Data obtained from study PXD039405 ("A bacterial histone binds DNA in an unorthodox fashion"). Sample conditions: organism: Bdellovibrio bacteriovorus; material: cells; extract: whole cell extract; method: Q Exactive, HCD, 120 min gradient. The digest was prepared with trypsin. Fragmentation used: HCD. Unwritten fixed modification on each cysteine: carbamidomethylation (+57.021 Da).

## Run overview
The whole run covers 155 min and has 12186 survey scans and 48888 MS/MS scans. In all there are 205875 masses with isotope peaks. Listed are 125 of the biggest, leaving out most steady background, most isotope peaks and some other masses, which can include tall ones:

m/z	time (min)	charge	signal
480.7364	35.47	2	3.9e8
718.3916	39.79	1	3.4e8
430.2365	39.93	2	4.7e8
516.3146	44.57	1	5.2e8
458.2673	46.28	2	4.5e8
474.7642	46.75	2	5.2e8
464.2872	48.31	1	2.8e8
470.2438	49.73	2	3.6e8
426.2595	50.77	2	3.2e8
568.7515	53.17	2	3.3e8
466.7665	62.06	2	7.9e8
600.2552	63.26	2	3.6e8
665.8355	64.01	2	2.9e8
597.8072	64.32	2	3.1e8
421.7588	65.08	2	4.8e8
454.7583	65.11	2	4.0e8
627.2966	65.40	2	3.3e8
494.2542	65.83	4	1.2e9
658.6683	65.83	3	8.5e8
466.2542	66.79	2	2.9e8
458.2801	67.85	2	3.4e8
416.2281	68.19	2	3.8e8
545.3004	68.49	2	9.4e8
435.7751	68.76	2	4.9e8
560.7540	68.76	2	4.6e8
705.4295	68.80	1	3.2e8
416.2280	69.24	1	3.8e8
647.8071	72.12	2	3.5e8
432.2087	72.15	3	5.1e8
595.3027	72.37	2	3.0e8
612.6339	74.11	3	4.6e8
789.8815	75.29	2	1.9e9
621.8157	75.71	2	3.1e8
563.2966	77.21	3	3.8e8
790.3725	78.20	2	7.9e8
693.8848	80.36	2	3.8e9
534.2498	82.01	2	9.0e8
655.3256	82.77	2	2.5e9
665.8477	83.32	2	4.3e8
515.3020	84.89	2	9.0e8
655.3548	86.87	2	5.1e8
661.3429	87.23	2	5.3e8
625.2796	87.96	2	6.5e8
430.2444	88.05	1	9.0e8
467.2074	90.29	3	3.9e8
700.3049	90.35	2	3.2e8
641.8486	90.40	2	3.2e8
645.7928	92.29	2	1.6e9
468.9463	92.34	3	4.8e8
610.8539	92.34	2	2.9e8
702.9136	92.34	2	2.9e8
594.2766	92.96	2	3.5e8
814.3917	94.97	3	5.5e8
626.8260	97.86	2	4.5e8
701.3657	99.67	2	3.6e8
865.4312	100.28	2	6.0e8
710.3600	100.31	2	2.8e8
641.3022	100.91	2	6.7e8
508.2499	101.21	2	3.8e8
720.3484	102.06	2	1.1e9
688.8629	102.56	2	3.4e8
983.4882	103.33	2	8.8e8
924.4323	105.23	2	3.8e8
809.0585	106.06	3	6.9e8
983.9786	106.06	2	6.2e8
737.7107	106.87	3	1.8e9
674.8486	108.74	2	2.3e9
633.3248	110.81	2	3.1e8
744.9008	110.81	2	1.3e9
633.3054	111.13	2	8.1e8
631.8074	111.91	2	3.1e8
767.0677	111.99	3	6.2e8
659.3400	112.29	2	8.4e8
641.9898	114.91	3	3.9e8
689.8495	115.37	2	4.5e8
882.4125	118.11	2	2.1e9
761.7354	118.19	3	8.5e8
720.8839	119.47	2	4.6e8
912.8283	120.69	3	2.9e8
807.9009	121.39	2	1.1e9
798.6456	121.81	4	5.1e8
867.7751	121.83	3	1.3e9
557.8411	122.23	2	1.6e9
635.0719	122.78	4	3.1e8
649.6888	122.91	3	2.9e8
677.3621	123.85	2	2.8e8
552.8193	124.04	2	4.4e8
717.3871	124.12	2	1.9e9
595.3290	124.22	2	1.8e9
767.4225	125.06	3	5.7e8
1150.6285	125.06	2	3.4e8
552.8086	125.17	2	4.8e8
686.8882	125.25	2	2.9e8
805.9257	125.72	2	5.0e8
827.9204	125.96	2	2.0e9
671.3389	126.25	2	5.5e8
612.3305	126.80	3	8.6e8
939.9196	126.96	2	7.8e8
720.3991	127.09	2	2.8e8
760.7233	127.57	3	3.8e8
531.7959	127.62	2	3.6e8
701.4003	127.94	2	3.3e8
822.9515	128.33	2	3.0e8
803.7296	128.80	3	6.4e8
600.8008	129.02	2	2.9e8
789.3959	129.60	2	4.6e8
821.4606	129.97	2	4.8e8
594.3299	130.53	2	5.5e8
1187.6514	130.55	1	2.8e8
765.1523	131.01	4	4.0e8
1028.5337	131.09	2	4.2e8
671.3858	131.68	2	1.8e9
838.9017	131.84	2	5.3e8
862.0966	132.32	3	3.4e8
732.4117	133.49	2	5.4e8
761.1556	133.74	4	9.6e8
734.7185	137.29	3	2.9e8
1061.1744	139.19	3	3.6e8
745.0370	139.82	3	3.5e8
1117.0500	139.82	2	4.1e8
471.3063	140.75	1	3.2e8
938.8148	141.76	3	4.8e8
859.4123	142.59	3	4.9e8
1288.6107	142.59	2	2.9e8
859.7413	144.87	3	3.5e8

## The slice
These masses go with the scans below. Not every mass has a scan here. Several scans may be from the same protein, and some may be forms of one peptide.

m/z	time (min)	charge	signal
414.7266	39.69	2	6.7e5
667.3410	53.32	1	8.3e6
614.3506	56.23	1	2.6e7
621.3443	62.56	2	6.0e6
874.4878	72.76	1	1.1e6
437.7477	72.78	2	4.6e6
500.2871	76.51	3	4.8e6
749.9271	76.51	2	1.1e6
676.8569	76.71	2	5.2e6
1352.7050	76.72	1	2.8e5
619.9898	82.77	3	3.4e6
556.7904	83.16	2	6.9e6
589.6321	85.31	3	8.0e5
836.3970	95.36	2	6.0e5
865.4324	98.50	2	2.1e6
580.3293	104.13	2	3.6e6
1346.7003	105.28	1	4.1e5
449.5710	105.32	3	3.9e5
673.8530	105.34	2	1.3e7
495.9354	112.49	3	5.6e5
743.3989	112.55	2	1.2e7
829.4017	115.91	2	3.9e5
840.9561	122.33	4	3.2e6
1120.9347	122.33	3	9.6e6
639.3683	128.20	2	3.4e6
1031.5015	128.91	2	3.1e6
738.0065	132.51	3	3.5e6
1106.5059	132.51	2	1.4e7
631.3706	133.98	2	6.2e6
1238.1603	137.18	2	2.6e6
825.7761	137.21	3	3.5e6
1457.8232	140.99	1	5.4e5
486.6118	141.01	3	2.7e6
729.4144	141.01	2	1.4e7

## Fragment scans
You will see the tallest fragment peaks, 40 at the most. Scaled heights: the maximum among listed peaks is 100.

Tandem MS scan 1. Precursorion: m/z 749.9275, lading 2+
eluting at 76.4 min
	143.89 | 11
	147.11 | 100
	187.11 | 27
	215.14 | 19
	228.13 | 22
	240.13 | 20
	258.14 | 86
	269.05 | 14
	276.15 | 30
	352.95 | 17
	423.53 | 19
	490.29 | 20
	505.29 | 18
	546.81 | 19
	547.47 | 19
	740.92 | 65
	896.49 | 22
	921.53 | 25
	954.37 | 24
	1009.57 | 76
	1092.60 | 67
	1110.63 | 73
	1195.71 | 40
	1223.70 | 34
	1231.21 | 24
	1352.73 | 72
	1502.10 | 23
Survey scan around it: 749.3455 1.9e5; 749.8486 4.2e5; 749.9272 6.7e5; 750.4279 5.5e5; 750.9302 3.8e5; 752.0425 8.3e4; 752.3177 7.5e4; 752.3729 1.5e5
Marked peaks: {"y1 +K": 147.11, "y2 +E": 276.15, "y4 +TI": 490.29, "b8": 896.49, "b9 +L": 1009.57, "b9^2": 505.29, "b10 +T": 1110.63, "b11 +I": 1223.70, "b12 +E": 1352.73, "y2-H2O": 258.14, "b10-H2O": 1092.60, "b10-H2O^2": 546.81, "a2": 215.14, "a11": 1195.71, "parent-H2O^2": 740.92}
Candidate peptides:
* EIERPVTALTIEK, 0.90
Source protein: Branched-chain amino acid transport system substrate-binding protein (livJ, Q6MGQ1)

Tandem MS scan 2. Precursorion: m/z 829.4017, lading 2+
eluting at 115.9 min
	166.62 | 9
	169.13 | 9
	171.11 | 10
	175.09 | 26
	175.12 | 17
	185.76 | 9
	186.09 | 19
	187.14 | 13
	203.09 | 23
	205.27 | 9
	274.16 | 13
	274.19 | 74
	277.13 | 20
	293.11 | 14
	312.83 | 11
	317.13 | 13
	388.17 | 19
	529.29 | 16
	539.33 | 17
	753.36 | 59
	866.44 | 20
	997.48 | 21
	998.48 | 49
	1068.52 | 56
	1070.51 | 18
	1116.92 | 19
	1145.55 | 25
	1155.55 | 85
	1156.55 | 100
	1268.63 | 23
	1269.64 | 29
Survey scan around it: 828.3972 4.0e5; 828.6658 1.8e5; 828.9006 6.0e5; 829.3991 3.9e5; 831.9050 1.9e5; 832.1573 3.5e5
Marked peaks: {"y1 +R": 175.12, "y2 +V": 274.19, "y6": 753.36, "y7 +L": 866.44, "y8 +M": 997.48, "y9 +A": 1068.52, "y10 +S": 1155.55, "y11 +I": 1268.63, "b2 +AM": 203.09, "b4 +GQ": 388.17, "a2": 175.09, "internal GQ": 186.09, "internal MGQ": 317.13, "y8 13C": 998.48, "y10 13C": 1156.55, "y11 13C": 1269.64}
Candidate peptides:
* AMGQISAMLSYNDVR picked at isotope +2, 0.99
Source protein: Branched-chain amino acid transport system substrate-binding protein (livJ, Q6MGQ1)

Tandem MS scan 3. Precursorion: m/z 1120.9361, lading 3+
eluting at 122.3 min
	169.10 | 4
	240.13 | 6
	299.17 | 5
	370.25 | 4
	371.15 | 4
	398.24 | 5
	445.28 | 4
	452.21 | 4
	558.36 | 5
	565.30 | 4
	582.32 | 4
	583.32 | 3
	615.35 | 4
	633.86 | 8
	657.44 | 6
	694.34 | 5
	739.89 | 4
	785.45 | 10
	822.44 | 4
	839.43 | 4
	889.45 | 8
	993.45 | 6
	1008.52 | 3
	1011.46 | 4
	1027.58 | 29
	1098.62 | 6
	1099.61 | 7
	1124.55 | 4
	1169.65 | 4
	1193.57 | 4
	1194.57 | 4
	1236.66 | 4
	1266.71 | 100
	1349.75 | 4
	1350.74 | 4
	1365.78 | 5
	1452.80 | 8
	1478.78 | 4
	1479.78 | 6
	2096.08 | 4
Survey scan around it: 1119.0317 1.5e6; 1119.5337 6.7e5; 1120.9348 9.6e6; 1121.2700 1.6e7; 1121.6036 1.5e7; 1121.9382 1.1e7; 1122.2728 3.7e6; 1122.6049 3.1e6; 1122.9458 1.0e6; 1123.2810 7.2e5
Marked peaks: {"y4": 445.28, "y5 +L": 558.36, "y6 +V": 657.44, "y10": 1027.58, "y11 +A": 1098.62, "y12 +A": 1169.65, "y13 +P": 1266.71, "y13^2": 633.86, "y14 +V": 1365.78, "y15 +S": 1452.80, "b5": 398.24, "b9": 785.45, "b13": 1236.66, "b14 +I": 1349.75, "b15 +E": 1478.78, "b15^2": 739.89, "y3-H2O": 370.25, "b7-H2O": 582.32, "b17-NH3^2": 839.43, "b18-H2O^2": 889.45, "internal PA": 169.10, "internal PAA": 240.13, "internal LGQ": 299.17, "internal PSAD": 371.15, "internal PPEQ": 452.21, "internal PPEQI": 565.30, "internal PPEQIE": 694.34, "y11 13C": 1099.61, "b14 13C": 1350.74, "b15 13C": 1479.78}
Candidate peptides:
* AVGGLTTGKPPEQIESETLSVPAAPSADVLGQLK, 0.90
Source protein: Branched-chain amino acid transport system substrate-binding protein (livJ, Q6MGQ1)

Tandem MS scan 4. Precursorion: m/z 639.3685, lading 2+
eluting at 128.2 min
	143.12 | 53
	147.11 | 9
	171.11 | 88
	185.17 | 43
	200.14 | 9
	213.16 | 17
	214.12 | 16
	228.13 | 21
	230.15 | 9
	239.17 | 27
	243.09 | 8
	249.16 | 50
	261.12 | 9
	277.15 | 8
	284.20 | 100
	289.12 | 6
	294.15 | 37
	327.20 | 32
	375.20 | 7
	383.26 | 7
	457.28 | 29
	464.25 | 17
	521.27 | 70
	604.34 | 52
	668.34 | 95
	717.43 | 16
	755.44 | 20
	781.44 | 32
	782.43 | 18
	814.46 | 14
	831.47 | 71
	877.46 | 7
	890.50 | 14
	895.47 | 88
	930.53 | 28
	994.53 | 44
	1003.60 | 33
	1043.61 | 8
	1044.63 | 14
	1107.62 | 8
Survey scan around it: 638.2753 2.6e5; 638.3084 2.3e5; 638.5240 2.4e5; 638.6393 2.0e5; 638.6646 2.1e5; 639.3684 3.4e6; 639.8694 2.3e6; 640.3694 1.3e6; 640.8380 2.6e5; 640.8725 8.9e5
Marked peaks: {"y1 +K": 147.11, "y2 +M(+15.99)": 294.15, "y4 +GI": 464.25, "y5 +G": 521.27, "y6 +F": 668.34, "y8 +NI": 895.47, "y9 +V": 994.53, "y10 +L": 1107.62, "b2 +GI": 171.11, "b3 +L": 284.20, "b4 +V": 383.26, "y2-CH4SO": 230.15, "y5-CH4SO": 457.28, "y6-CH4SO": 604.34, "y7-CH4SO": 717.43, "y8-CH4SO": 831.47, "y9-CH4SO": 930.53, "a2": 143.12, "internal LV-CO": 185.17, "internal NI-CO": 200.14, "internal LV": 213.16, "internal VN": 214.12, "internal NI": 228.13, "internal LVN": 327.20, "internal NIF": 375.20}
Candidate peptides:
* GILVNIFGGIM(+15.99)K, 0.99
Source protein: Succinate--CoA ligase [ADP-forming] subunit beta (sucC, Q6MGW1)

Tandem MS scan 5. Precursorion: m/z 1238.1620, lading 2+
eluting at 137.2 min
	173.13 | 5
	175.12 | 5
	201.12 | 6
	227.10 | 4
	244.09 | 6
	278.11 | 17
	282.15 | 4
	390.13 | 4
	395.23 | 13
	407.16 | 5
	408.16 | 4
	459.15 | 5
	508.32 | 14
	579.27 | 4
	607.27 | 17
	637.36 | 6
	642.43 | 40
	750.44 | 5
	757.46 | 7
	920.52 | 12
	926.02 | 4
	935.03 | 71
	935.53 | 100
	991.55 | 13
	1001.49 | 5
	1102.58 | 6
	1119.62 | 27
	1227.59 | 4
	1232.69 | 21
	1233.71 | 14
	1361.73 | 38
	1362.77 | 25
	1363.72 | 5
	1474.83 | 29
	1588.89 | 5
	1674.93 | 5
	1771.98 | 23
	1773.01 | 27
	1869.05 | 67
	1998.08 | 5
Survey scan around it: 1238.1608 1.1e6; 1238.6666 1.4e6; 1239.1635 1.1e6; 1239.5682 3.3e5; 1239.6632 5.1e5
Marked peaks: {"y1 +R": 175.12, "y6": 642.43, "y7 +D": 757.46, "y8 +Y": 920.52, "y9 +A": 991.55, "y10 +Q": 1119.62, "y11 +I": 1232.69, "y12 +E": 1361.73, "y13 +I": 1474.83, "y15 +SL": 1674.93, "y16 +P": 1771.98, "y17 +P": 1869.05, "y17^2": 935.03, "y18 +E": 1998.08, "b2 +SL": 201.12, "b5 +YNE": 607.27, "b9": 1001.49, "y10-NH3": 1102.58, "y17-H2O^2": 926.02, "a2": 173.13, "a5": 579.27, "internal EP": 227.10, "internal NE": 244.09, "internal YN": 278.11, "internal PPS": 282.15, "internal PPSL": 395.23, "internal YNE": 407.16, "internal PPSLI": 508.32, "internal PPSLIE": 637.36, "y17^2 13C": 935.53}
Candidate peptides:
* SLYNEPPSLIEIQAYDAGLILR, 0.99
Source protein: Branched-chain amino acid transport system substrate-binding protein (livJ, Q6MGQ1)

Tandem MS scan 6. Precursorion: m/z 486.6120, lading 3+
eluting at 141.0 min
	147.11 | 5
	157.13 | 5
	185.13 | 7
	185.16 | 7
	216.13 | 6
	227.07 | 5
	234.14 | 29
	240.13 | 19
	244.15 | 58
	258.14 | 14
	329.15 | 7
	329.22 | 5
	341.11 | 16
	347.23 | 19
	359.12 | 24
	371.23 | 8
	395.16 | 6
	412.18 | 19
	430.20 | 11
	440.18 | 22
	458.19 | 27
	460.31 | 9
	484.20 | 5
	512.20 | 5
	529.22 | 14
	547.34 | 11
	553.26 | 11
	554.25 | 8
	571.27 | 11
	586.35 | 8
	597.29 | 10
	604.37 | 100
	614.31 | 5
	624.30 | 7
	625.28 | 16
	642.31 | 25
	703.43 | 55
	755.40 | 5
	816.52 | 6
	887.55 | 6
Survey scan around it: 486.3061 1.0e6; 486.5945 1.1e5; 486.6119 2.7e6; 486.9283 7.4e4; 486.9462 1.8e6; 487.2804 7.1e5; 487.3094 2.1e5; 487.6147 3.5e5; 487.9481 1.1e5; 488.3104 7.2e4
Marked peaks: {"y1 +K": 147.11, "y2 +S": 234.14, "y3 +L": 347.23, "y4 +L": 460.31, "y5 +S": 547.34, "y6 +G": 604.37, "y7 +V": 703.43, "y8 +I": 816.52, "y9 +A": 887.55, "b3 +EDN": 359.12, "b4 +V": 458.19, "b5 +I": 571.27, "b6 +A": 642.31, "b7 +I": 755.40, "y2-H2O": 216.13, "y3-H2O": 329.22, "y6-H2O": 586.35, "b2-H2O": 227.07, "b3-H2O": 341.11, "b4-H2O": 440.18, "b5-H2O": 553.26, "b6-H2O": 624.30, "b6-NH3": 625.28, "a6": 614.31, "internal IA-CO": 157.13, "internal IA": 185.13, "internal GSL-H2O": 240.13, "internal GSL": 258.14, "internal DNV": 329.15, "internal GSLL": 371.23}
Candidate peptides:
* EDNVIAIVGSLLSK, 0.99
Source protein: Branched-chain amino acid transport system substrate-binding protein (livJ, Q6MGQ1)

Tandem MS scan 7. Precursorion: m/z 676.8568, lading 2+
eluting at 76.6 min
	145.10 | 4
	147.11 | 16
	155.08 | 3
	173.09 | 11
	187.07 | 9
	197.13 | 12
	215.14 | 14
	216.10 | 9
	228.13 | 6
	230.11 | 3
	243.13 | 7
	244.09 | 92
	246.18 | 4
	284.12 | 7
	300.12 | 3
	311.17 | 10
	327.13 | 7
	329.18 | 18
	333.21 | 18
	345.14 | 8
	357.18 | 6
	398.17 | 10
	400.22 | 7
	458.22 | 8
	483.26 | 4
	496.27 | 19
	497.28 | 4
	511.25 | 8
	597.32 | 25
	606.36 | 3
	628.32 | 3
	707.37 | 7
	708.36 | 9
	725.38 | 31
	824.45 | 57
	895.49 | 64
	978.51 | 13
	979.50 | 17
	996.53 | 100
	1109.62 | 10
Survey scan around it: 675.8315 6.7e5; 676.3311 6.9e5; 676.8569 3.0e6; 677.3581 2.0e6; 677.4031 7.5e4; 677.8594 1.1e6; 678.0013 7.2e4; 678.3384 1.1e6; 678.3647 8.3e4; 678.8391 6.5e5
Marked peaks: {"y1 +K": 147.11, "y2 +V": 246.18, "y3 +S": 333.21, "y4 +Y": 496.27, "y5 +T": 597.32, "y6 +Q": 725.38, "y7 +V": 824.45, "y8 +A": 895.49, "y9 +T": 996.53, "y10 +I": 1109.62, "b3 +GGE": 244.09, "b4 +I": 357.18, "b5 +T": 458.22, "y6-H2O": 707.37, "y6-NH3": 708.36, "y9-NH3": 979.50, "b6-H2O": 511.25, "a3": 216.10, "a4": 329.18, "internal TA-CO": 145.10, "internal TA-H2O": 155.08, "internal TA": 173.09, "internal GE": 187.07, "internal IT-H2O": 197.13, "internal IT": 215.14, "internal VQ": 228.13, "internal QT": 230.11, "internal EI": 243.13, "internal TAVQ": 400.22}
Candidate peptides:
* GGEITAVQTYSVK, 0.99
Source protein: Branched-chain amino acid transport system substrate-binding protein (livJ, Q6MGQ1)

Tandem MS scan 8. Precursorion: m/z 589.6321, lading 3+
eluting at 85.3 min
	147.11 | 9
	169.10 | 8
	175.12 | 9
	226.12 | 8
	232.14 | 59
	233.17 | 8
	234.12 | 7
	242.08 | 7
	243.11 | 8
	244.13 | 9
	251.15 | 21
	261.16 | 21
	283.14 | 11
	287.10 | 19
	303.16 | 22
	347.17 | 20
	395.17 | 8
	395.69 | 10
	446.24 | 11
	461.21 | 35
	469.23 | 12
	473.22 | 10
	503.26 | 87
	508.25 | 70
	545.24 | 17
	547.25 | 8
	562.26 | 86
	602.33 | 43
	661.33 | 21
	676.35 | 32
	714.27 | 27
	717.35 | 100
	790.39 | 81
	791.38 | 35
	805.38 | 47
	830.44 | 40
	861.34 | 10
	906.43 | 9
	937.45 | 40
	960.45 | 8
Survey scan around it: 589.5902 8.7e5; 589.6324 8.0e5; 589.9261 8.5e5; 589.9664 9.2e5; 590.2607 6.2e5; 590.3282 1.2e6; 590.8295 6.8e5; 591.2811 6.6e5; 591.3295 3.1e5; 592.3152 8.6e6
Marked peaks: {"y1 +K": 147.11, "y2 +N": 261.16, "y5 +GGA": 446.24, "y6 +G": 503.26, "y7 +V": 602.33, "y8 +D": 717.35, "y9 +L": 830.44, "b2 +LH": 251.15, "b5 +GAE": 508.25, "b6^2 +P": 303.16, "b7 +A": 676.35, "b8 +N": 790.39, "b8^2": 395.69, "b9 +F": 937.45, "b9^2": 469.23, "b13^2": 661.33, "y2-NH3": 244.13, "internal PA": 169.10, "internal GAN": 243.11, "internal PAN": 283.14, "internal HGAE": 395.17}
Candidate peptides:
* LHGAEPANFLDVGGGANK, 0.99
Source protein: Succinate--CoA ligase [ADP-forming] subunit beta (sucC, Q6MGW1)

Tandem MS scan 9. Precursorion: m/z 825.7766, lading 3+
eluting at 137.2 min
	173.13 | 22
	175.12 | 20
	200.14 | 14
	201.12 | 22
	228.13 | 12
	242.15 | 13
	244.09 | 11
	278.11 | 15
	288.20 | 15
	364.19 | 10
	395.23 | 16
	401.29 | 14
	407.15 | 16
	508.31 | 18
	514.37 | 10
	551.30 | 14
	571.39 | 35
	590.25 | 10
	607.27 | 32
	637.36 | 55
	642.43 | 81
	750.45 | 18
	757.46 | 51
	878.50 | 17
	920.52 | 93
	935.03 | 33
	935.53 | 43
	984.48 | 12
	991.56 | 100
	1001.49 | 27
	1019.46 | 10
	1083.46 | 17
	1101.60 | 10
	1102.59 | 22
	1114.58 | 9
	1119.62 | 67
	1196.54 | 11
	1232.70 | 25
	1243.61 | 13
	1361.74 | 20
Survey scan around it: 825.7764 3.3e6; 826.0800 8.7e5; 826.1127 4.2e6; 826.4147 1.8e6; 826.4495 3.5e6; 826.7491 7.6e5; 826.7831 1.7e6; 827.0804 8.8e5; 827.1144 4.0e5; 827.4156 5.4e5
The same neutral mass as scan 5, in a different charge state and at about the same time. The peaks in common include scan 5's y6, y7, y8, y9, y10, y11, y12 and y17^2.
Marked peaks: {"y1 +R": 175.12, "y2 +L": 288.20, "y3 +I": 401.29, "y4 +L": 514.37, "y5 +G": 571.39, "y6 +A": 642.43, "y7 +D": 757.46, "y8 +Y": 920.52, "y9 +A": 991.56, "y10 +Q": 1119.62, "y11 +I": 1232.70, "y12 +E": 1361.74, "y17^2": 935.03, "b2 +SL": 201.12, "b3 +Y": 364.19, "b5 +NE": 607.27, "b9": 1001.49, "b10 +I": 1114.58, "b11 +E": 1243.61, "y10-H2O": 1101.60, "y10-NH3": 1102.59, "y10-H2O^2": 551.30, "b5-NH3": 590.25, "a2": 173.13, "internal IQ": 242.15, "internal NE": 244.09, "internal YN": 278.11, "internal PPSL": 395.23, "internal YNE": 407.15, "internal PPSLI": 508.31, "internal PPSLIE": 637.36, "y17^2 13C": 935.53}
Candidate peptides:
* SLYNEPPSLIEIQAYDAGLILR, 0.99
Source protein: Branched-chain amino acid transport system substrate-binding protein (livJ, Q6MGQ1)

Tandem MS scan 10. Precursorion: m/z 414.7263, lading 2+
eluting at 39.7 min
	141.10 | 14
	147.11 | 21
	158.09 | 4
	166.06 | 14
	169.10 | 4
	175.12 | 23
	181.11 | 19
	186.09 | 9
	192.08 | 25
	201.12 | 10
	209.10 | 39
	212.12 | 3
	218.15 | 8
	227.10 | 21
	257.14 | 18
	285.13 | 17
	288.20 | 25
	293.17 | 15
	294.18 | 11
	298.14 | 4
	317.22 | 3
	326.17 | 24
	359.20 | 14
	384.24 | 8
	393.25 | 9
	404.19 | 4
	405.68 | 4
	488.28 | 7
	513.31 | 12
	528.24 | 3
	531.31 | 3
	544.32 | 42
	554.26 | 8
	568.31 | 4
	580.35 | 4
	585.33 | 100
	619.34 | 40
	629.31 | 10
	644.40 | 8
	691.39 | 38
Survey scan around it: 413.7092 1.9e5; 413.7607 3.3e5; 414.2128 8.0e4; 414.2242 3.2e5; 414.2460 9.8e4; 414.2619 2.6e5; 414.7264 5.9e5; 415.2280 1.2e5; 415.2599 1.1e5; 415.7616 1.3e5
Marked peaks: {"y1 +R": 175.12, "y2 +I": 288.20, "y5 +GQA": 544.32, "y6 +F": 691.39, "b2 +HF": 285.13, "y1-NH3": 158.09, "a2": 257.14, "internal FGQA": 404.19}
Candidate peptides:
* HFGQAIR, 0.95
Source protein: Phospho-N-acetylmuramoyl-pentapeptide-transferase (mraY, Q6MIF7)

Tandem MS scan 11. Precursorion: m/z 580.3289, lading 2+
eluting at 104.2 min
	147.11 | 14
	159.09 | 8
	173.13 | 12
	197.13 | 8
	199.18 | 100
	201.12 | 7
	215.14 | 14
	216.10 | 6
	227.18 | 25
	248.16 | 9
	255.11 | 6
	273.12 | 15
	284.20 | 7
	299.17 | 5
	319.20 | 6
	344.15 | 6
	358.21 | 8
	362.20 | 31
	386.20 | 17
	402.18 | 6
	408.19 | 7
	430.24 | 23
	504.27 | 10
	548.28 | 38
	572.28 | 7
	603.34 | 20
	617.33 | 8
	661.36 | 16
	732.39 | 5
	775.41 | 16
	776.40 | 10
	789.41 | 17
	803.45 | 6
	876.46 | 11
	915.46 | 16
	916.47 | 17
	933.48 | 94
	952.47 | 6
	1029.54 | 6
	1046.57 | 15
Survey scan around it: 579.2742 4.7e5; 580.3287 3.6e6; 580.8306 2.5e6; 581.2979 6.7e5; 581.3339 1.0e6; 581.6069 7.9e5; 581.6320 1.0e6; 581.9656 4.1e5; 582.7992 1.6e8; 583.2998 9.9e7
Marked peaks: {"y1 +K": 147.11, "y2 +T": 248.16, "y3 +N": 362.20, "y4 +W": 548.28, "y5 +L": 661.36, "y6 +N": 775.41, "y7 +T": 876.46, "y8 +G": 933.48, "y9 +L": 1046.57, "b2 +LL": 227.18, "b3 +G": 284.20, "y8-H2O": 915.46, "y9-NH3": 1029.54, "a2": 199.18, "internal TN": 216.10, "internal GTN-H2O": 255.11, "internal GTN": 273.12, "internal LGTN": 386.20, "internal WNT": 402.18, "immonium W": 159.09, "y8-H2O 13C": 916.47}
Candidate peptides:
* LLGTNLWNTK, 0.99
Source protein: Branched-chain amino acid transport system substrate-binding protein (livJ, Q6MGQ1)

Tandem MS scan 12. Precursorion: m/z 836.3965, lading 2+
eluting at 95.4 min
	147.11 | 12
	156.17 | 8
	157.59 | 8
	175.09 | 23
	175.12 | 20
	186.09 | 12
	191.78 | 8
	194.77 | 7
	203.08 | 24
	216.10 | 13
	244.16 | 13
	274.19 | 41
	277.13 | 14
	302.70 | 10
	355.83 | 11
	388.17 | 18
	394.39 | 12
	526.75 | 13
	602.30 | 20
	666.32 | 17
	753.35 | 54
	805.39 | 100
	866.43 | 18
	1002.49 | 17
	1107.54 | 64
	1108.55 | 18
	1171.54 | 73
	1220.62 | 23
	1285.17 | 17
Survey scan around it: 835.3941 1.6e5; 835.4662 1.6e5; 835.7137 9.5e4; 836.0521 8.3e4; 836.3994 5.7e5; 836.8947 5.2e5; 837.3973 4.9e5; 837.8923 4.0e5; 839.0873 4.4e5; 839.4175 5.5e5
Marked peaks: {"y1 +R": 175.12, "y2 +V": 274.19, "y5 +YND": 666.32, "y6 +S": 753.35, "y7 +L": 866.43, "y10 +SAM(+15.99)": 1171.54, "b2 +AM": 203.08, "b4 +GQ": 388.17, "y10-CH4SO": 1107.54, "y11-CH4SO": 1220.62, "a2": 175.09, "internal GQ": 186.09}
Candidate peptides:
* AMGQISAM(+15.99)LSYNDVR, 0.99
Source protein: Branched-chain amino acid transport system substrate-binding protein (livJ, Q6MGQ1)

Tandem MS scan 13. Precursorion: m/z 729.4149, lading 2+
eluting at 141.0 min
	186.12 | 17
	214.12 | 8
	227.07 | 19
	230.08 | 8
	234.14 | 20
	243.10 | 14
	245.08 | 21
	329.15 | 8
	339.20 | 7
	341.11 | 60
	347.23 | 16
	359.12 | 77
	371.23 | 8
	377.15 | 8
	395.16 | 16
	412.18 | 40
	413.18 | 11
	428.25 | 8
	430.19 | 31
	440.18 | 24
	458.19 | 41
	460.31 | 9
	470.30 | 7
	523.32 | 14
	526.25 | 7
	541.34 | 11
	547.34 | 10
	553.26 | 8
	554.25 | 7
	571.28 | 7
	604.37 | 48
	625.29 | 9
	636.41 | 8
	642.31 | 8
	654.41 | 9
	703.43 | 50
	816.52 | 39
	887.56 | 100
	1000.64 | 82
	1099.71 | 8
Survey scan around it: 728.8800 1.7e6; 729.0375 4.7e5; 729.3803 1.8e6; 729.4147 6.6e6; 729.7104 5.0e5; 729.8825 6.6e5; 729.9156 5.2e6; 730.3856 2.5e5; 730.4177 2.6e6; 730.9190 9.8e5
The same neutral mass as scan 6, in a different charge state and at about the same time. The peaks in common include scan 6's y2, y3, y4, y5, y6, y7, y8 and y9.
Marked peaks: {"y2 +SK": 234.14, "y3 +L": 347.23, "y4 +L": 460.31, "y5 +S": 547.34, "y6 +G": 604.37, "y7 +V": 703.43, "y8 +I": 816.52, "y9 +A": 887.56, "y10 +I": 1000.64, "y11 +V": 1099.71, "b2 +ED": 245.08, "b3 +N": 359.12, "b4 +V": 458.19, "b5 +I": 571.28, "b6 +A": 642.31, "b2-H2O": 227.07, "b3-H2O": 341.11, "b4-H2O": 440.18, "b5-H2O": 553.26, "a4": 430.19, "internal NV-CO": 186.12, "internal NV": 214.12, "internal DN": 230.08, "internal DNV": 329.15, "internal GSLL": 371.23}
Candidate peptides:
* EDNVIAIVGSLLSK, 0.99
Source protein: Branched-chain amino acid transport system substrate-binding protein (livJ, Q6MGQ1)

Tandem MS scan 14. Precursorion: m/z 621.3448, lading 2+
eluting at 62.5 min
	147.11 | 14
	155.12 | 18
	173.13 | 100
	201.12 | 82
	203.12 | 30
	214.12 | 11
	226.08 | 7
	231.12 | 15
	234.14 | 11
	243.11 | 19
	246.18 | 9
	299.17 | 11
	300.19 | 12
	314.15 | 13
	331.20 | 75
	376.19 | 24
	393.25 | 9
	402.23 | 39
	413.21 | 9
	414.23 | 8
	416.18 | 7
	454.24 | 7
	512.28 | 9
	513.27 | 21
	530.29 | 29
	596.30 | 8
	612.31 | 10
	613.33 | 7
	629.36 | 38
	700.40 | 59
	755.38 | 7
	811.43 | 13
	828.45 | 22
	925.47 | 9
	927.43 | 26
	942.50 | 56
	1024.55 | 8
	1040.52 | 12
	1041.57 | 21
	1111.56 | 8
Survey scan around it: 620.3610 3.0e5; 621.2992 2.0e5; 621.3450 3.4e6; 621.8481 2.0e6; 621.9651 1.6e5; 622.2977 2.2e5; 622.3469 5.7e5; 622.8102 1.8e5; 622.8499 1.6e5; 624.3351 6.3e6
Marked peaks: {"y1 +K": 147.11, "y2 +S": 234.14, "y3 +P": 331.20, "y4 +A": 402.23, "y5 +Q": 530.29, "y6 +V": 629.36, "y7 +A": 700.40, "y8 +Q": 828.45, "y9 +N": 942.50, "y10 +V": 1041.57, "b2 +SL": 201.12, "b3 +V": 300.19, "b4 +N": 414.23, "b6 +QA": 613.33, "y5-H2O": 512.28, "y5-NH3": 513.27, "y8-NH3": 811.43, "y9-NH3": 925.47, "y10-NH3": 1024.55, "b6-NH3": 596.30, "a2": 173.13, "internal VN": 214.12, "internal NQ": 243.11, "internal QAV": 299.17, "internal NQA": 314.15, "internal VNQA": 413.21}
Candidate peptides:
* SLVNQAVQAPSK, 0.99
Source protein: Branched-chain amino acid transport system substrate-binding protein (livJ, Q6MGQ1)

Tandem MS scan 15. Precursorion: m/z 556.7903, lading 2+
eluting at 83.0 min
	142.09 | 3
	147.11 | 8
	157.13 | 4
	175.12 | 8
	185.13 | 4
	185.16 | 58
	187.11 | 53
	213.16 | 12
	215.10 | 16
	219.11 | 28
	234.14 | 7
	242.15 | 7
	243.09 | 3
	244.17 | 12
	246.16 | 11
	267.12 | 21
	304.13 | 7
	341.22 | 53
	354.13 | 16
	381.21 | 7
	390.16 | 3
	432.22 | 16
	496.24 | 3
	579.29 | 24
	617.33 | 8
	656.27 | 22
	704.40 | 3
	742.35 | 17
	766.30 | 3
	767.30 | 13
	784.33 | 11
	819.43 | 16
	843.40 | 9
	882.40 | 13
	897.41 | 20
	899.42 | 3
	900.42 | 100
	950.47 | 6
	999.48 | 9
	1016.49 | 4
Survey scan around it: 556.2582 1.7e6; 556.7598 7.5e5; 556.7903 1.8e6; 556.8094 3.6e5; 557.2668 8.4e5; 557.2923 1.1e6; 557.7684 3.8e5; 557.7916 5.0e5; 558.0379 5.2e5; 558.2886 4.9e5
Marked peaks: {"y1 +R": 175.12, "y2 +A": 246.16, "y4 +GE": 432.22, "y5 +F": 579.29, "y6 +Y": 742.35, "y7 +T": 843.40, "y8 +G": 900.42, "y9 +V": 999.48, "b2 +LV": 213.16, "y8-H2O": 882.40, "a2": 185.16}
Candidate peptides:
* LVGTYFGEAR, 0.99
Source protein: Branched-chain amino acid transport system substrate-binding protein (livJ, Q6MGQ1)
Looks chimeric with: DVLQCDFSK (2+, m/z 556.26): y1 147.11, b2 215.10, y2 234.14, y3 381.21, y4 496.24, y5 656.27, y6 784.33, y7 897.41

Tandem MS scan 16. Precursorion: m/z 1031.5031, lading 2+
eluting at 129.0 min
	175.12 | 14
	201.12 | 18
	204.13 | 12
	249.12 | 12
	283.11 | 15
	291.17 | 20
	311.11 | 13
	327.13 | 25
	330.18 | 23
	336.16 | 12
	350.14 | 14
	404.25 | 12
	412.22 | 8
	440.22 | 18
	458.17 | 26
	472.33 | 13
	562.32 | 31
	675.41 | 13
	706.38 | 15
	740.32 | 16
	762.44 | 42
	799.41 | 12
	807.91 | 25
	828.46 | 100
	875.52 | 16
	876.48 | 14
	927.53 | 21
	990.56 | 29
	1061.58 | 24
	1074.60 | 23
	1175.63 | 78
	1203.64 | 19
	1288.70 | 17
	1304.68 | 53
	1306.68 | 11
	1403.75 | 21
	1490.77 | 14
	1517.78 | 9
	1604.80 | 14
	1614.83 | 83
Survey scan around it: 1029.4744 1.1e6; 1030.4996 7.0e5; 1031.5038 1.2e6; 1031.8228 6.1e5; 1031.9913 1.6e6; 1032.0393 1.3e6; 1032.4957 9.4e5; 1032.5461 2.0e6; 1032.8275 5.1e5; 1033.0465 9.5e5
Marked peaks: {"y1 +R": 175.12, "y4 +LAL": 472.33, "y8": 828.46, "y9 +V": 927.53, "y10 +F": 1074.60, "y11 +E": 1203.64, "y12 +T": 1304.68, "y13 +V": 1403.75, "y14 +S": 1490.77, "y15 +N": 1604.80, "b2 +M(+15.99)Y": 311.11, "b3 +F": 458.17, "a2": 283.11}
Candidate peptides:
* M(+15.99)YFNSVTEFVPGSDLALR, 0.99
Source protein: Branched-chain amino acid transport system substrate-binding protein (livJ, Q6MGQ1)

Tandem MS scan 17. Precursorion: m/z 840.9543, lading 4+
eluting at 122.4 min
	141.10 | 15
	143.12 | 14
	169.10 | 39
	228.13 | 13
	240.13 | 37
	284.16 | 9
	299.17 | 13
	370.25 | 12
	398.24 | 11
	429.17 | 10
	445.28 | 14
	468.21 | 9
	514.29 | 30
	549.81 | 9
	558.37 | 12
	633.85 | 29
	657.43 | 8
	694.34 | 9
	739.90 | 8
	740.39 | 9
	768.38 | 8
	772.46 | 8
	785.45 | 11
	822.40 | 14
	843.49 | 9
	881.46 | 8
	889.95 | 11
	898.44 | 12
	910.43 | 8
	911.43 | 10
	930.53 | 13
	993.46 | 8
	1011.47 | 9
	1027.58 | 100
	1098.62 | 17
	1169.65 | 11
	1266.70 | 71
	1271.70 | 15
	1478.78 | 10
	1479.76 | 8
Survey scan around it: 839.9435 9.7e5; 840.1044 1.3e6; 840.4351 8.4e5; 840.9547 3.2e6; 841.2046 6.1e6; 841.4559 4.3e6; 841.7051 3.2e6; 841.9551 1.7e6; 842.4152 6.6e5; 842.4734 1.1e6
The same neutral mass as scan 3, at another charge and at about the same time. Recurring here: that scan's y4, y5, y6, y10, y11, y12, y13 and y13^2.
Marked peaks: {"y4": 445.28, "y5 +L": 558.37, "y6 +V": 657.43, "y7 +D": 772.46, "y8 +A": 843.49, "y9 +S": 930.53, "y10 +P": 1027.58, "y10^2": 514.29, "y11 +A": 1098.62, "y11^2": 549.81, "y12 +A": 1169.65, "y13 +P": 1266.70, "y13^2": 633.85, "b3 +AVG": 228.13, "b5 +GL": 398.24, "b9": 785.45, "b15": 1478.78, "b15^2": 739.90, "y3-H2O": 370.25, "b18-NH3^2": 889.95, "a2": 143.12, "internal PA-CO": 141.10, "internal PA": 169.10, "internal PAA": 240.13, "internal SVP": 284.16, "internal LGQ": 299.17, "internal PPEQIE": 694.34, "b15^2 13C": 740.39}
Candidate peptides:
* AVGGLTTGKPPEQIESETLSVPAAPSADVLGQLK, 0.90
Source protein: Branched-chain amino acid transport system substrate-binding protein (livJ, Q6MGQ1)

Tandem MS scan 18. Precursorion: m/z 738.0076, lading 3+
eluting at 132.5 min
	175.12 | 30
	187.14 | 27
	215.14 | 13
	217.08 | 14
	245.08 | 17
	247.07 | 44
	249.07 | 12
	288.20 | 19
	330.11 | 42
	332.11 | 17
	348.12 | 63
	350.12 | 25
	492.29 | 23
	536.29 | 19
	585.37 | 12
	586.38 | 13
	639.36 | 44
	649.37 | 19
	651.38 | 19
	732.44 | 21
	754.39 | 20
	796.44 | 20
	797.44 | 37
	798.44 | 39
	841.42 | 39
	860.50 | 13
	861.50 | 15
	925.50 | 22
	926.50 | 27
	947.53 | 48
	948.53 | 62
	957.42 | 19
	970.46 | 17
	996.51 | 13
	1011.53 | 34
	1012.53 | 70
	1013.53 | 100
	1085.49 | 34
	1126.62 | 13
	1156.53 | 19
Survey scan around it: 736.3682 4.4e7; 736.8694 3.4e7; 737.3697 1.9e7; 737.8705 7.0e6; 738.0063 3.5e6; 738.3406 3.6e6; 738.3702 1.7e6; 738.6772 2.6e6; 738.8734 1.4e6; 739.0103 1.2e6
Marked peaks: {"y1 +R": 175.12, "y2 +L": 288.20, "y4 +GF": 492.29, "y5 +F": 639.36, "y6 +D": 754.39, "y7 +S": 841.42, "y8 +E": 970.46, "y9 +D": 1085.49, "y10 +A": 1156.53, "b8": 957.42, "internal DES": 332.11}
Candidate peptides:
* LNEDQLEDVADESDFGFLR, 0.99
Source protein: Branched-chain amino acid transport system substrate-binding protein (livJ, Q6MGQ1)

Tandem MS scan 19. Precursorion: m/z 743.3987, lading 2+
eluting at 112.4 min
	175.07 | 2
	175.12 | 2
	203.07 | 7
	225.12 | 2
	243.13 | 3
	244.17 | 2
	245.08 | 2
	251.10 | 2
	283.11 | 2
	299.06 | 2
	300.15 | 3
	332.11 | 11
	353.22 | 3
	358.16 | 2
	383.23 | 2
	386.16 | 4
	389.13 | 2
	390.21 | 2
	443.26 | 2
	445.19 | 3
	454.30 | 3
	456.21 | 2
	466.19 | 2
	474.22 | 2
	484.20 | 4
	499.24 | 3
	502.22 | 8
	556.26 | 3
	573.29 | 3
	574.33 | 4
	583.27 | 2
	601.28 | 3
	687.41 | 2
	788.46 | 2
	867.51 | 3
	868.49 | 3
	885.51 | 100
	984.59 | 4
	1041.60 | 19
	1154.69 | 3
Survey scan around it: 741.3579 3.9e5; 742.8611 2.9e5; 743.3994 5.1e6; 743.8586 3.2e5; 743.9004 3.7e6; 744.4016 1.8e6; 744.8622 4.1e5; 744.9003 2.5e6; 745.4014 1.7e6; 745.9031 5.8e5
Marked peaks: {"y1 +R": 175.12, "y3 +SQ": 390.21, "y5 +AL": 574.33, "y6 +I": 687.41, "y7 +T": 788.46, "y8 +P": 885.51, "y8^2": 443.26, "y9 +V": 984.59, "y10 +G": 1041.60, "y11 +L": 1154.69, "b2 +SD": 203.07, "b3 +E": 332.11, "b4 +L": 445.19, "b5 +G": 502.22, "b6 +V": 601.28, "y8-NH3": 868.49, "b5-H2O": 484.20, "b6-H2O": 583.27, "a2": 175.07, "a5": 474.22, "a6": 573.29, "internal EL-H2O": 225.12, "internal EL": 243.13, "internal DE": 245.08, "internal ELG": 300.15, "internal DEL": 358.16, "internal PTIA": 383.23}
Candidate peptides:
* SDELGVPTIALSQR, 0.99
Source protein: Branched-chain amino acid transport system substrate-binding protein (livJ, Q6MGQ1)

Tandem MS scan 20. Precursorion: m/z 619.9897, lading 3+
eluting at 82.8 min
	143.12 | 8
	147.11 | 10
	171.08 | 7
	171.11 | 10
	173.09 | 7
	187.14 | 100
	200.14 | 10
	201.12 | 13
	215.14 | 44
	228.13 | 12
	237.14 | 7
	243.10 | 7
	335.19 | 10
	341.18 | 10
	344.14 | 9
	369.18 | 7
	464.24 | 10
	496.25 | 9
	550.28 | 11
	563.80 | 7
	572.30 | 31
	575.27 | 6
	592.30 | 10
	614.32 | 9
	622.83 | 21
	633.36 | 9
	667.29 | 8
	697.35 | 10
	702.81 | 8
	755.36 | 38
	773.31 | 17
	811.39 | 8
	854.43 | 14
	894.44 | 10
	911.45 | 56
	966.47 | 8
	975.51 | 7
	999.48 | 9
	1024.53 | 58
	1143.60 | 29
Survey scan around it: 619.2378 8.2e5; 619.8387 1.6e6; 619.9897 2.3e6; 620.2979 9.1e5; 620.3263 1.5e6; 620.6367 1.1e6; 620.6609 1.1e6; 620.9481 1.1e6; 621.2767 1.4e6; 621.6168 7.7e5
Marked peaks: {"y1 +K": 147.11, "y6": 633.36, "y9 +DNL": 975.51, "y11 +PA": 1143.60, "y11^2": 572.30, "y12^2 +T": 622.83, "b6": 614.32, "y11-NH3^2": 563.80, "b4-H2O": 369.18, "b7-H2O": 697.35}
Candidate peptides:
* ESGLNITPADNLTDAAKK, 0.90
Source protein: Succinate--CoA ligase [ADP-forming] subunit beta (sucC, Q6MGW1)
Looks chimeric with: TILGVYQETSK (2+, m/z 619.84): b2 215.14, y3 335.19, y4 464.24, y6 755.36, y7 854.43, y8 911.45, y9 1024.53

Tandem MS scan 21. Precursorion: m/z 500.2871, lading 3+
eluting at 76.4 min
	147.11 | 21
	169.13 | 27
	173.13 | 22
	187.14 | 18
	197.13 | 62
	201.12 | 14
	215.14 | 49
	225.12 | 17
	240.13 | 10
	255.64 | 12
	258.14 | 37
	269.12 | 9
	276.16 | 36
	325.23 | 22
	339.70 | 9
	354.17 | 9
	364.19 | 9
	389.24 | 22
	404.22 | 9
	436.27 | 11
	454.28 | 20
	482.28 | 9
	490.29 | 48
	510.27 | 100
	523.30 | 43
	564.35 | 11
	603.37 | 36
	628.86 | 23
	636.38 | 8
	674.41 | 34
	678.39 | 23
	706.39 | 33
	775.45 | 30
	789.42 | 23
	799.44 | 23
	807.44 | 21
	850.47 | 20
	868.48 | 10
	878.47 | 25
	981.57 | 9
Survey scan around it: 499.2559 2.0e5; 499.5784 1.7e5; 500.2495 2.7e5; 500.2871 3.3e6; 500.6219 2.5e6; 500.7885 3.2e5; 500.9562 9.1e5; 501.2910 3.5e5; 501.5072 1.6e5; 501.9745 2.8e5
Same neutral mass as scan 1, at another charge and at about the same time. Shared peaks include that scan's y1, y2 and y4.
Marked peaks: {"y1 +K": 147.11, "y2 +E": 276.16, "y3 +I": 389.24, "y4 +T": 490.29, "y5 +L": 603.37, "y6 +A": 674.41, "y7 +T": 775.45, "y10^2 +RPV": 564.35, "y11^2 +E": 628.86, "y2-H2O": 258.14, "b2-H2O": 225.12, "b3-H2O": 354.17, "b4-H2O": 510.27, "b4-H2O^2": 255.64, "b6-H2O": 706.39, "b7-H2O": 807.44, "b7-H2O^2": 404.22, "b8-H2O": 878.47, "a2": 215.14, "internal PV-CO": 169.13, "internal VT-CO": 173.13, "internal PV": 197.13, "internal VT": 201.12, "internal RPVT": 454.28}
Candidate peptides:
* EIERPVTALTIEK, 0.99
Source protein: Branched-chain amino acid transport system substrate-binding protein (livJ, Q6MGQ1)

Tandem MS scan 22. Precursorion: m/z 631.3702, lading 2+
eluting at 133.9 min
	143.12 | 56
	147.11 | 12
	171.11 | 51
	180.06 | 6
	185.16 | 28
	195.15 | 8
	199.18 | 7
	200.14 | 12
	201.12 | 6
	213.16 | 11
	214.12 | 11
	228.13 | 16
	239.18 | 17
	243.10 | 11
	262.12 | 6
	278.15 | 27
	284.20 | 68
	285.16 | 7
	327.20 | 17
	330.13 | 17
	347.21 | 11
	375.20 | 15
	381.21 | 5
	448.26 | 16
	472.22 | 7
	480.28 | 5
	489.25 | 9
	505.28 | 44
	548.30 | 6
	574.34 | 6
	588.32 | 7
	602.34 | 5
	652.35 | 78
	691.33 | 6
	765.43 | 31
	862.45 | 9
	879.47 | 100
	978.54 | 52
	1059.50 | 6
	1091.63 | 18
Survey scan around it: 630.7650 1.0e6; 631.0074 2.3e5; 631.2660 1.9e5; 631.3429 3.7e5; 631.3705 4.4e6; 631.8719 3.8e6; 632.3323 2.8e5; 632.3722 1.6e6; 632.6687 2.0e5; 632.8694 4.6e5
Compared with scan 4, this peptide measures about 16.00 Da lighter. Recurring here: that scan's b2, b3 and y1. Moved by the same mass: scan 4's y2 to 278.15, y4 to 448.26, y5 to 505.28, y6 to 652.35, y8 to 879.47.
Marked peaks: {"y1 +K": 147.11, "y2 +M": 278.15, "y4 +GI": 448.26, "y5 +G": 505.28, "y6 +F": 652.35, "y7 +I": 765.43, "y8 +N": 879.47, "y9 +V": 978.54, "y10 +L": 1091.63, "b2 +GI": 171.11, "b3 +L": 284.20, "y8-NH3": 862.45, "b5-NH3": 480.28, "a2": 143.12, "internal LV-CO": 185.16, "internal NI-CO": 200.14, "internal LV": 213.16, "internal VN": 214.12, "internal NI": 228.13, "internal FGG": 262.12, "internal LVN": 327.20, "internal NIF": 375.20}
Candidate peptides:
* GILVNIFGGIMK, 0.99
Source protein: Succinate--CoA ligase [ADP-forming] subunit beta (sucC, Q6MGW1)

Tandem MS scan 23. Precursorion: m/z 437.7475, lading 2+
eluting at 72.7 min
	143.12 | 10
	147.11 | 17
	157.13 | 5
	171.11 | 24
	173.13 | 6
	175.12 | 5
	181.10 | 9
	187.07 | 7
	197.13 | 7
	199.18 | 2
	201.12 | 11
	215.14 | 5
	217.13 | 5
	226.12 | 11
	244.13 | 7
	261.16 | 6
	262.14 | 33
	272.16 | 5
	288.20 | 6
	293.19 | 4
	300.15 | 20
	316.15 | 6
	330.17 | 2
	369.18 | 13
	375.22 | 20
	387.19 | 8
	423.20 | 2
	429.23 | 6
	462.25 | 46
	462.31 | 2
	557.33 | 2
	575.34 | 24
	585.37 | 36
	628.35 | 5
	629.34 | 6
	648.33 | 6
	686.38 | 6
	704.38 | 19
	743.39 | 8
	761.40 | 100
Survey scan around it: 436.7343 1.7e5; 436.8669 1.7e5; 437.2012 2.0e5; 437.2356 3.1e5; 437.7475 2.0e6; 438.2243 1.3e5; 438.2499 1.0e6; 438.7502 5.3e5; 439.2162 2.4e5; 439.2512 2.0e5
Marked peaks: {"y1 +K": 147.11, "y2 +D": 262.14, "y3 +L": 375.22, "y4 +S": 462.25, "y5 +I": 575.34, "y6 +E": 704.38, "y7 +G": 761.40, "b2 +LG": 171.11, "b3 +E": 300.15, "y2-H2O": 244.13, "y5-H2O": 557.33, "y6-H2O": 686.38, "y7-H2O": 743.39, "a2": 143.12, "a3": 272.16, "parent-NH3^2": 429.23, "internal IS-CO": 173.13, "internal GE": 187.07, "internal IS": 201.12, "internal SLD": 316.15, "internal EIS": 330.17, "internal GEIS": 387.19}
Candidate peptides:
* LGEISLDK, 0.99
Source protein: Branched-chain amino acid transport system substrate-binding protein (livJ, Q6MGQ1)

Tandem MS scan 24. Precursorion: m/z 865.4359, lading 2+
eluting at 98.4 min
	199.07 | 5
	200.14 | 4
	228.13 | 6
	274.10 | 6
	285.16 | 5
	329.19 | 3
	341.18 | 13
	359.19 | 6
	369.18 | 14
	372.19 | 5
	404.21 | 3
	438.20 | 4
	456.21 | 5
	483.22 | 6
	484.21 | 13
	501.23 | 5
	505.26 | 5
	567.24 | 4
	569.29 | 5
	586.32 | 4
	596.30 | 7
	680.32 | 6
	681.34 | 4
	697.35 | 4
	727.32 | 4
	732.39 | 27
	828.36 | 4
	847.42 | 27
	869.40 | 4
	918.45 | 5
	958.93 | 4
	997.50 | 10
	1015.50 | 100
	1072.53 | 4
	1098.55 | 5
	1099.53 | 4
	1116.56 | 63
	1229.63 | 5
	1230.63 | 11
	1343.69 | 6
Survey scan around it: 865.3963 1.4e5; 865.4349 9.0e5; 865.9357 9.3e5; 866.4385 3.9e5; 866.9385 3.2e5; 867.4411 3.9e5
Relative to scan 20, this peptide measures about 128.09 Da lighter. Moved by the same mass: that scan's y6 to 505.26 (y5 here), y9 to 847.42 (y8 here), y11 to 1015.50 (y10 here).
Marked peaks: {"y4": 404.21, "y5 +T": 505.26, "y7 +NL": 732.39, "y8 +D": 847.42, "y9 +A": 918.45, "y10 +P": 1015.50, "y11 +T": 1116.56, "y12 +I": 1229.63, "y13 +N": 1343.69, "b3 +ESG": 274.10, "b5 +LN": 501.23, "y2-H2O": 200.14, "y10-H2O": 997.50, "y11-NH3": 1099.53, "b2-H2O": 199.07, "b4-H2O": 369.18, "b5-H2O": 483.22, "b5-NH3": 484.21, "b6-H2O": 596.30, "b7-H2O": 697.35, "internal LN": 228.13, "internal GLN": 285.16, "internal SGLN": 372.19}
Candidate peptides:
* ESGLNITPADNLTDAAK, 0.99
Source protein: Succinate--CoA ligase [ADP-forming] subunit beta (sucC, Q6MGW1)

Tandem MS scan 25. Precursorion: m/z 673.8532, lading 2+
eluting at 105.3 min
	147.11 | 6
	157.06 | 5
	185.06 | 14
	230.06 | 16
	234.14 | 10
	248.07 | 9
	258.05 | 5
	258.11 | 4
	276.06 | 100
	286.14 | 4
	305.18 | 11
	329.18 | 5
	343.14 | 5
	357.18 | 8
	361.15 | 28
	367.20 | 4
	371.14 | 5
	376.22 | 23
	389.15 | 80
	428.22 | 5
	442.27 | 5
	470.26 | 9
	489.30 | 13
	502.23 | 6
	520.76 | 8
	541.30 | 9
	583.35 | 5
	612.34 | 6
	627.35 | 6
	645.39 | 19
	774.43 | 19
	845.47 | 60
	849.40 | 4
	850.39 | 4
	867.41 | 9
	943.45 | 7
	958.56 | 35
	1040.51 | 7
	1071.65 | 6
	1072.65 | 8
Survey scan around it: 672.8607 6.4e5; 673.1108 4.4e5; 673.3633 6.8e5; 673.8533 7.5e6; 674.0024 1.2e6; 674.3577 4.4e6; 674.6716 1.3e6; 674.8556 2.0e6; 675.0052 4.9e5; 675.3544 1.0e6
Marked peaks: {"y1 +K": 147.11, "y2 +S": 234.14, "y3 +A": 305.18, "y4 +A": 376.22, "y5 +I": 489.30, "y7 +GV": 645.39, "y8 +E": 774.43, "y9 +A": 845.47, "y10 +I": 958.56, "y11 +I": 1071.65, "b2 +CD": 276.06, "b3 +I": 389.15, "b4 +I": 502.23, "b2-H2O": 258.05, "b3-H2O": 371.14, "a2": 248.07, "a3": 361.15, "internal AEG": 258.11, "internal EGV": 286.14, "internal AEGV": 357.18, "y11 13C": 1072.65}
Candidate peptides:
* CDIIAEGVIAASK, 0.99
Source protein: Succinate--CoA ligase [ADP-forming] subunit beta (sucC, Q6MGW1)

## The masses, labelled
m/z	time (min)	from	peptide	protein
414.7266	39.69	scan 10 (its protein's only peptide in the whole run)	HFGQAIR	mraY (rests on one peptide)
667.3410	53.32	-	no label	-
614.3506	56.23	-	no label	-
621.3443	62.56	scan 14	SLVNQAVQAPSK	livJ
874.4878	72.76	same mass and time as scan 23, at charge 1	LGEISLDK	livJ
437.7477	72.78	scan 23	LGEISLDK	livJ
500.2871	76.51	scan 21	EIERPVTALTIEK	livJ
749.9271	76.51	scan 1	EIERPVTALTIEK	livJ
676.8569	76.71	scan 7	GGEITAVQTYSVK	livJ
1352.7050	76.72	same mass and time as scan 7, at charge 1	GGEITAVQTYSVK	livJ
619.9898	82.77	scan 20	ESGLNITPADNLTDAAKK	sucC
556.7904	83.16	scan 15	LVGTYFGEAR	livJ
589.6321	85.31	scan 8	LHGAEPANFLDVGGGANK	sucC
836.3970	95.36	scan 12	AMGQISAM(+15.99)LSYNDVR	livJ
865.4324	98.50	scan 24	ESGLNITPADNLTDAAK	sucC
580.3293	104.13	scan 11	LLGTNLWNTK	livJ
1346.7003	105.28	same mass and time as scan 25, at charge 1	CDIIAEGVIAASK	sucC
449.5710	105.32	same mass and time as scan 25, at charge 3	CDIIAEGVIAASK	sucC
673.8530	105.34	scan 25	CDIIAEGVIAASK	sucC
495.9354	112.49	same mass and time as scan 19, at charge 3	SDELGVPTIALSQR	livJ
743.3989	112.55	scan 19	SDELGVPTIALSQR	livJ
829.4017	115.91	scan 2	AMGQISAMLSYNDVR picked at isotope +2	livJ
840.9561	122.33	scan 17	AVGGLTTGKPPEQIESETLSVPAAPSADVLGQLK	livJ
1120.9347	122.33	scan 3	AVGGLTTGKPPEQIESETLSVPAAPSADVLGQLK	livJ
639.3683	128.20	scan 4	GILVNIFGGIM(+15.99)K	sucC
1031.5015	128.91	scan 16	M(+15.99)YFNSVTEFVPGSDLALR	livJ
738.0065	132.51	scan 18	LNEDQLEDVADESDFGFLR	livJ
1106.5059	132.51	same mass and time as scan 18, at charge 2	LNEDQLEDVADESDFGFLR	livJ
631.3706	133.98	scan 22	GILVNIFGGIMK	sucC
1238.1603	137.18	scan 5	SLYNEPPSLIEIQAYDAGLILR	livJ
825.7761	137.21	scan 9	SLYNEPPSLIEIQAYDAGLILR	livJ
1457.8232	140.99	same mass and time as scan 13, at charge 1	EDNVIAIVGSLLSK	livJ
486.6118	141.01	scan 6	EDNVIAIVGSLLSK	livJ
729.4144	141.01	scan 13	EDNVIAIVGSLLSK	livJ

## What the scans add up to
- Scans 1, 2, 3, 5, 6, 7, 9, 11, 12, 13, 14, 15, 16, 17, 18, 19, 21 and 23: 13 peptides of Branched-chain amino acid transport system substrate-binding protein (livJ, Q6MGQ1). These scans cover residues 42-87, 105-123, 130-137, 145-162, 239-252, 261-274, 336-348, 359-368, 414-428, 432-441, 476-497 and 534-546 of its 556 residues.
- Scans 4, 8, 20, 22, 24 and 25: 5 peptides of Succinate--CoA ligase [ADP-forming] subunit beta (sucC, Q6MGW1). These scans cover residues 278-295, 313-337 and 363-380 of its 387 residues.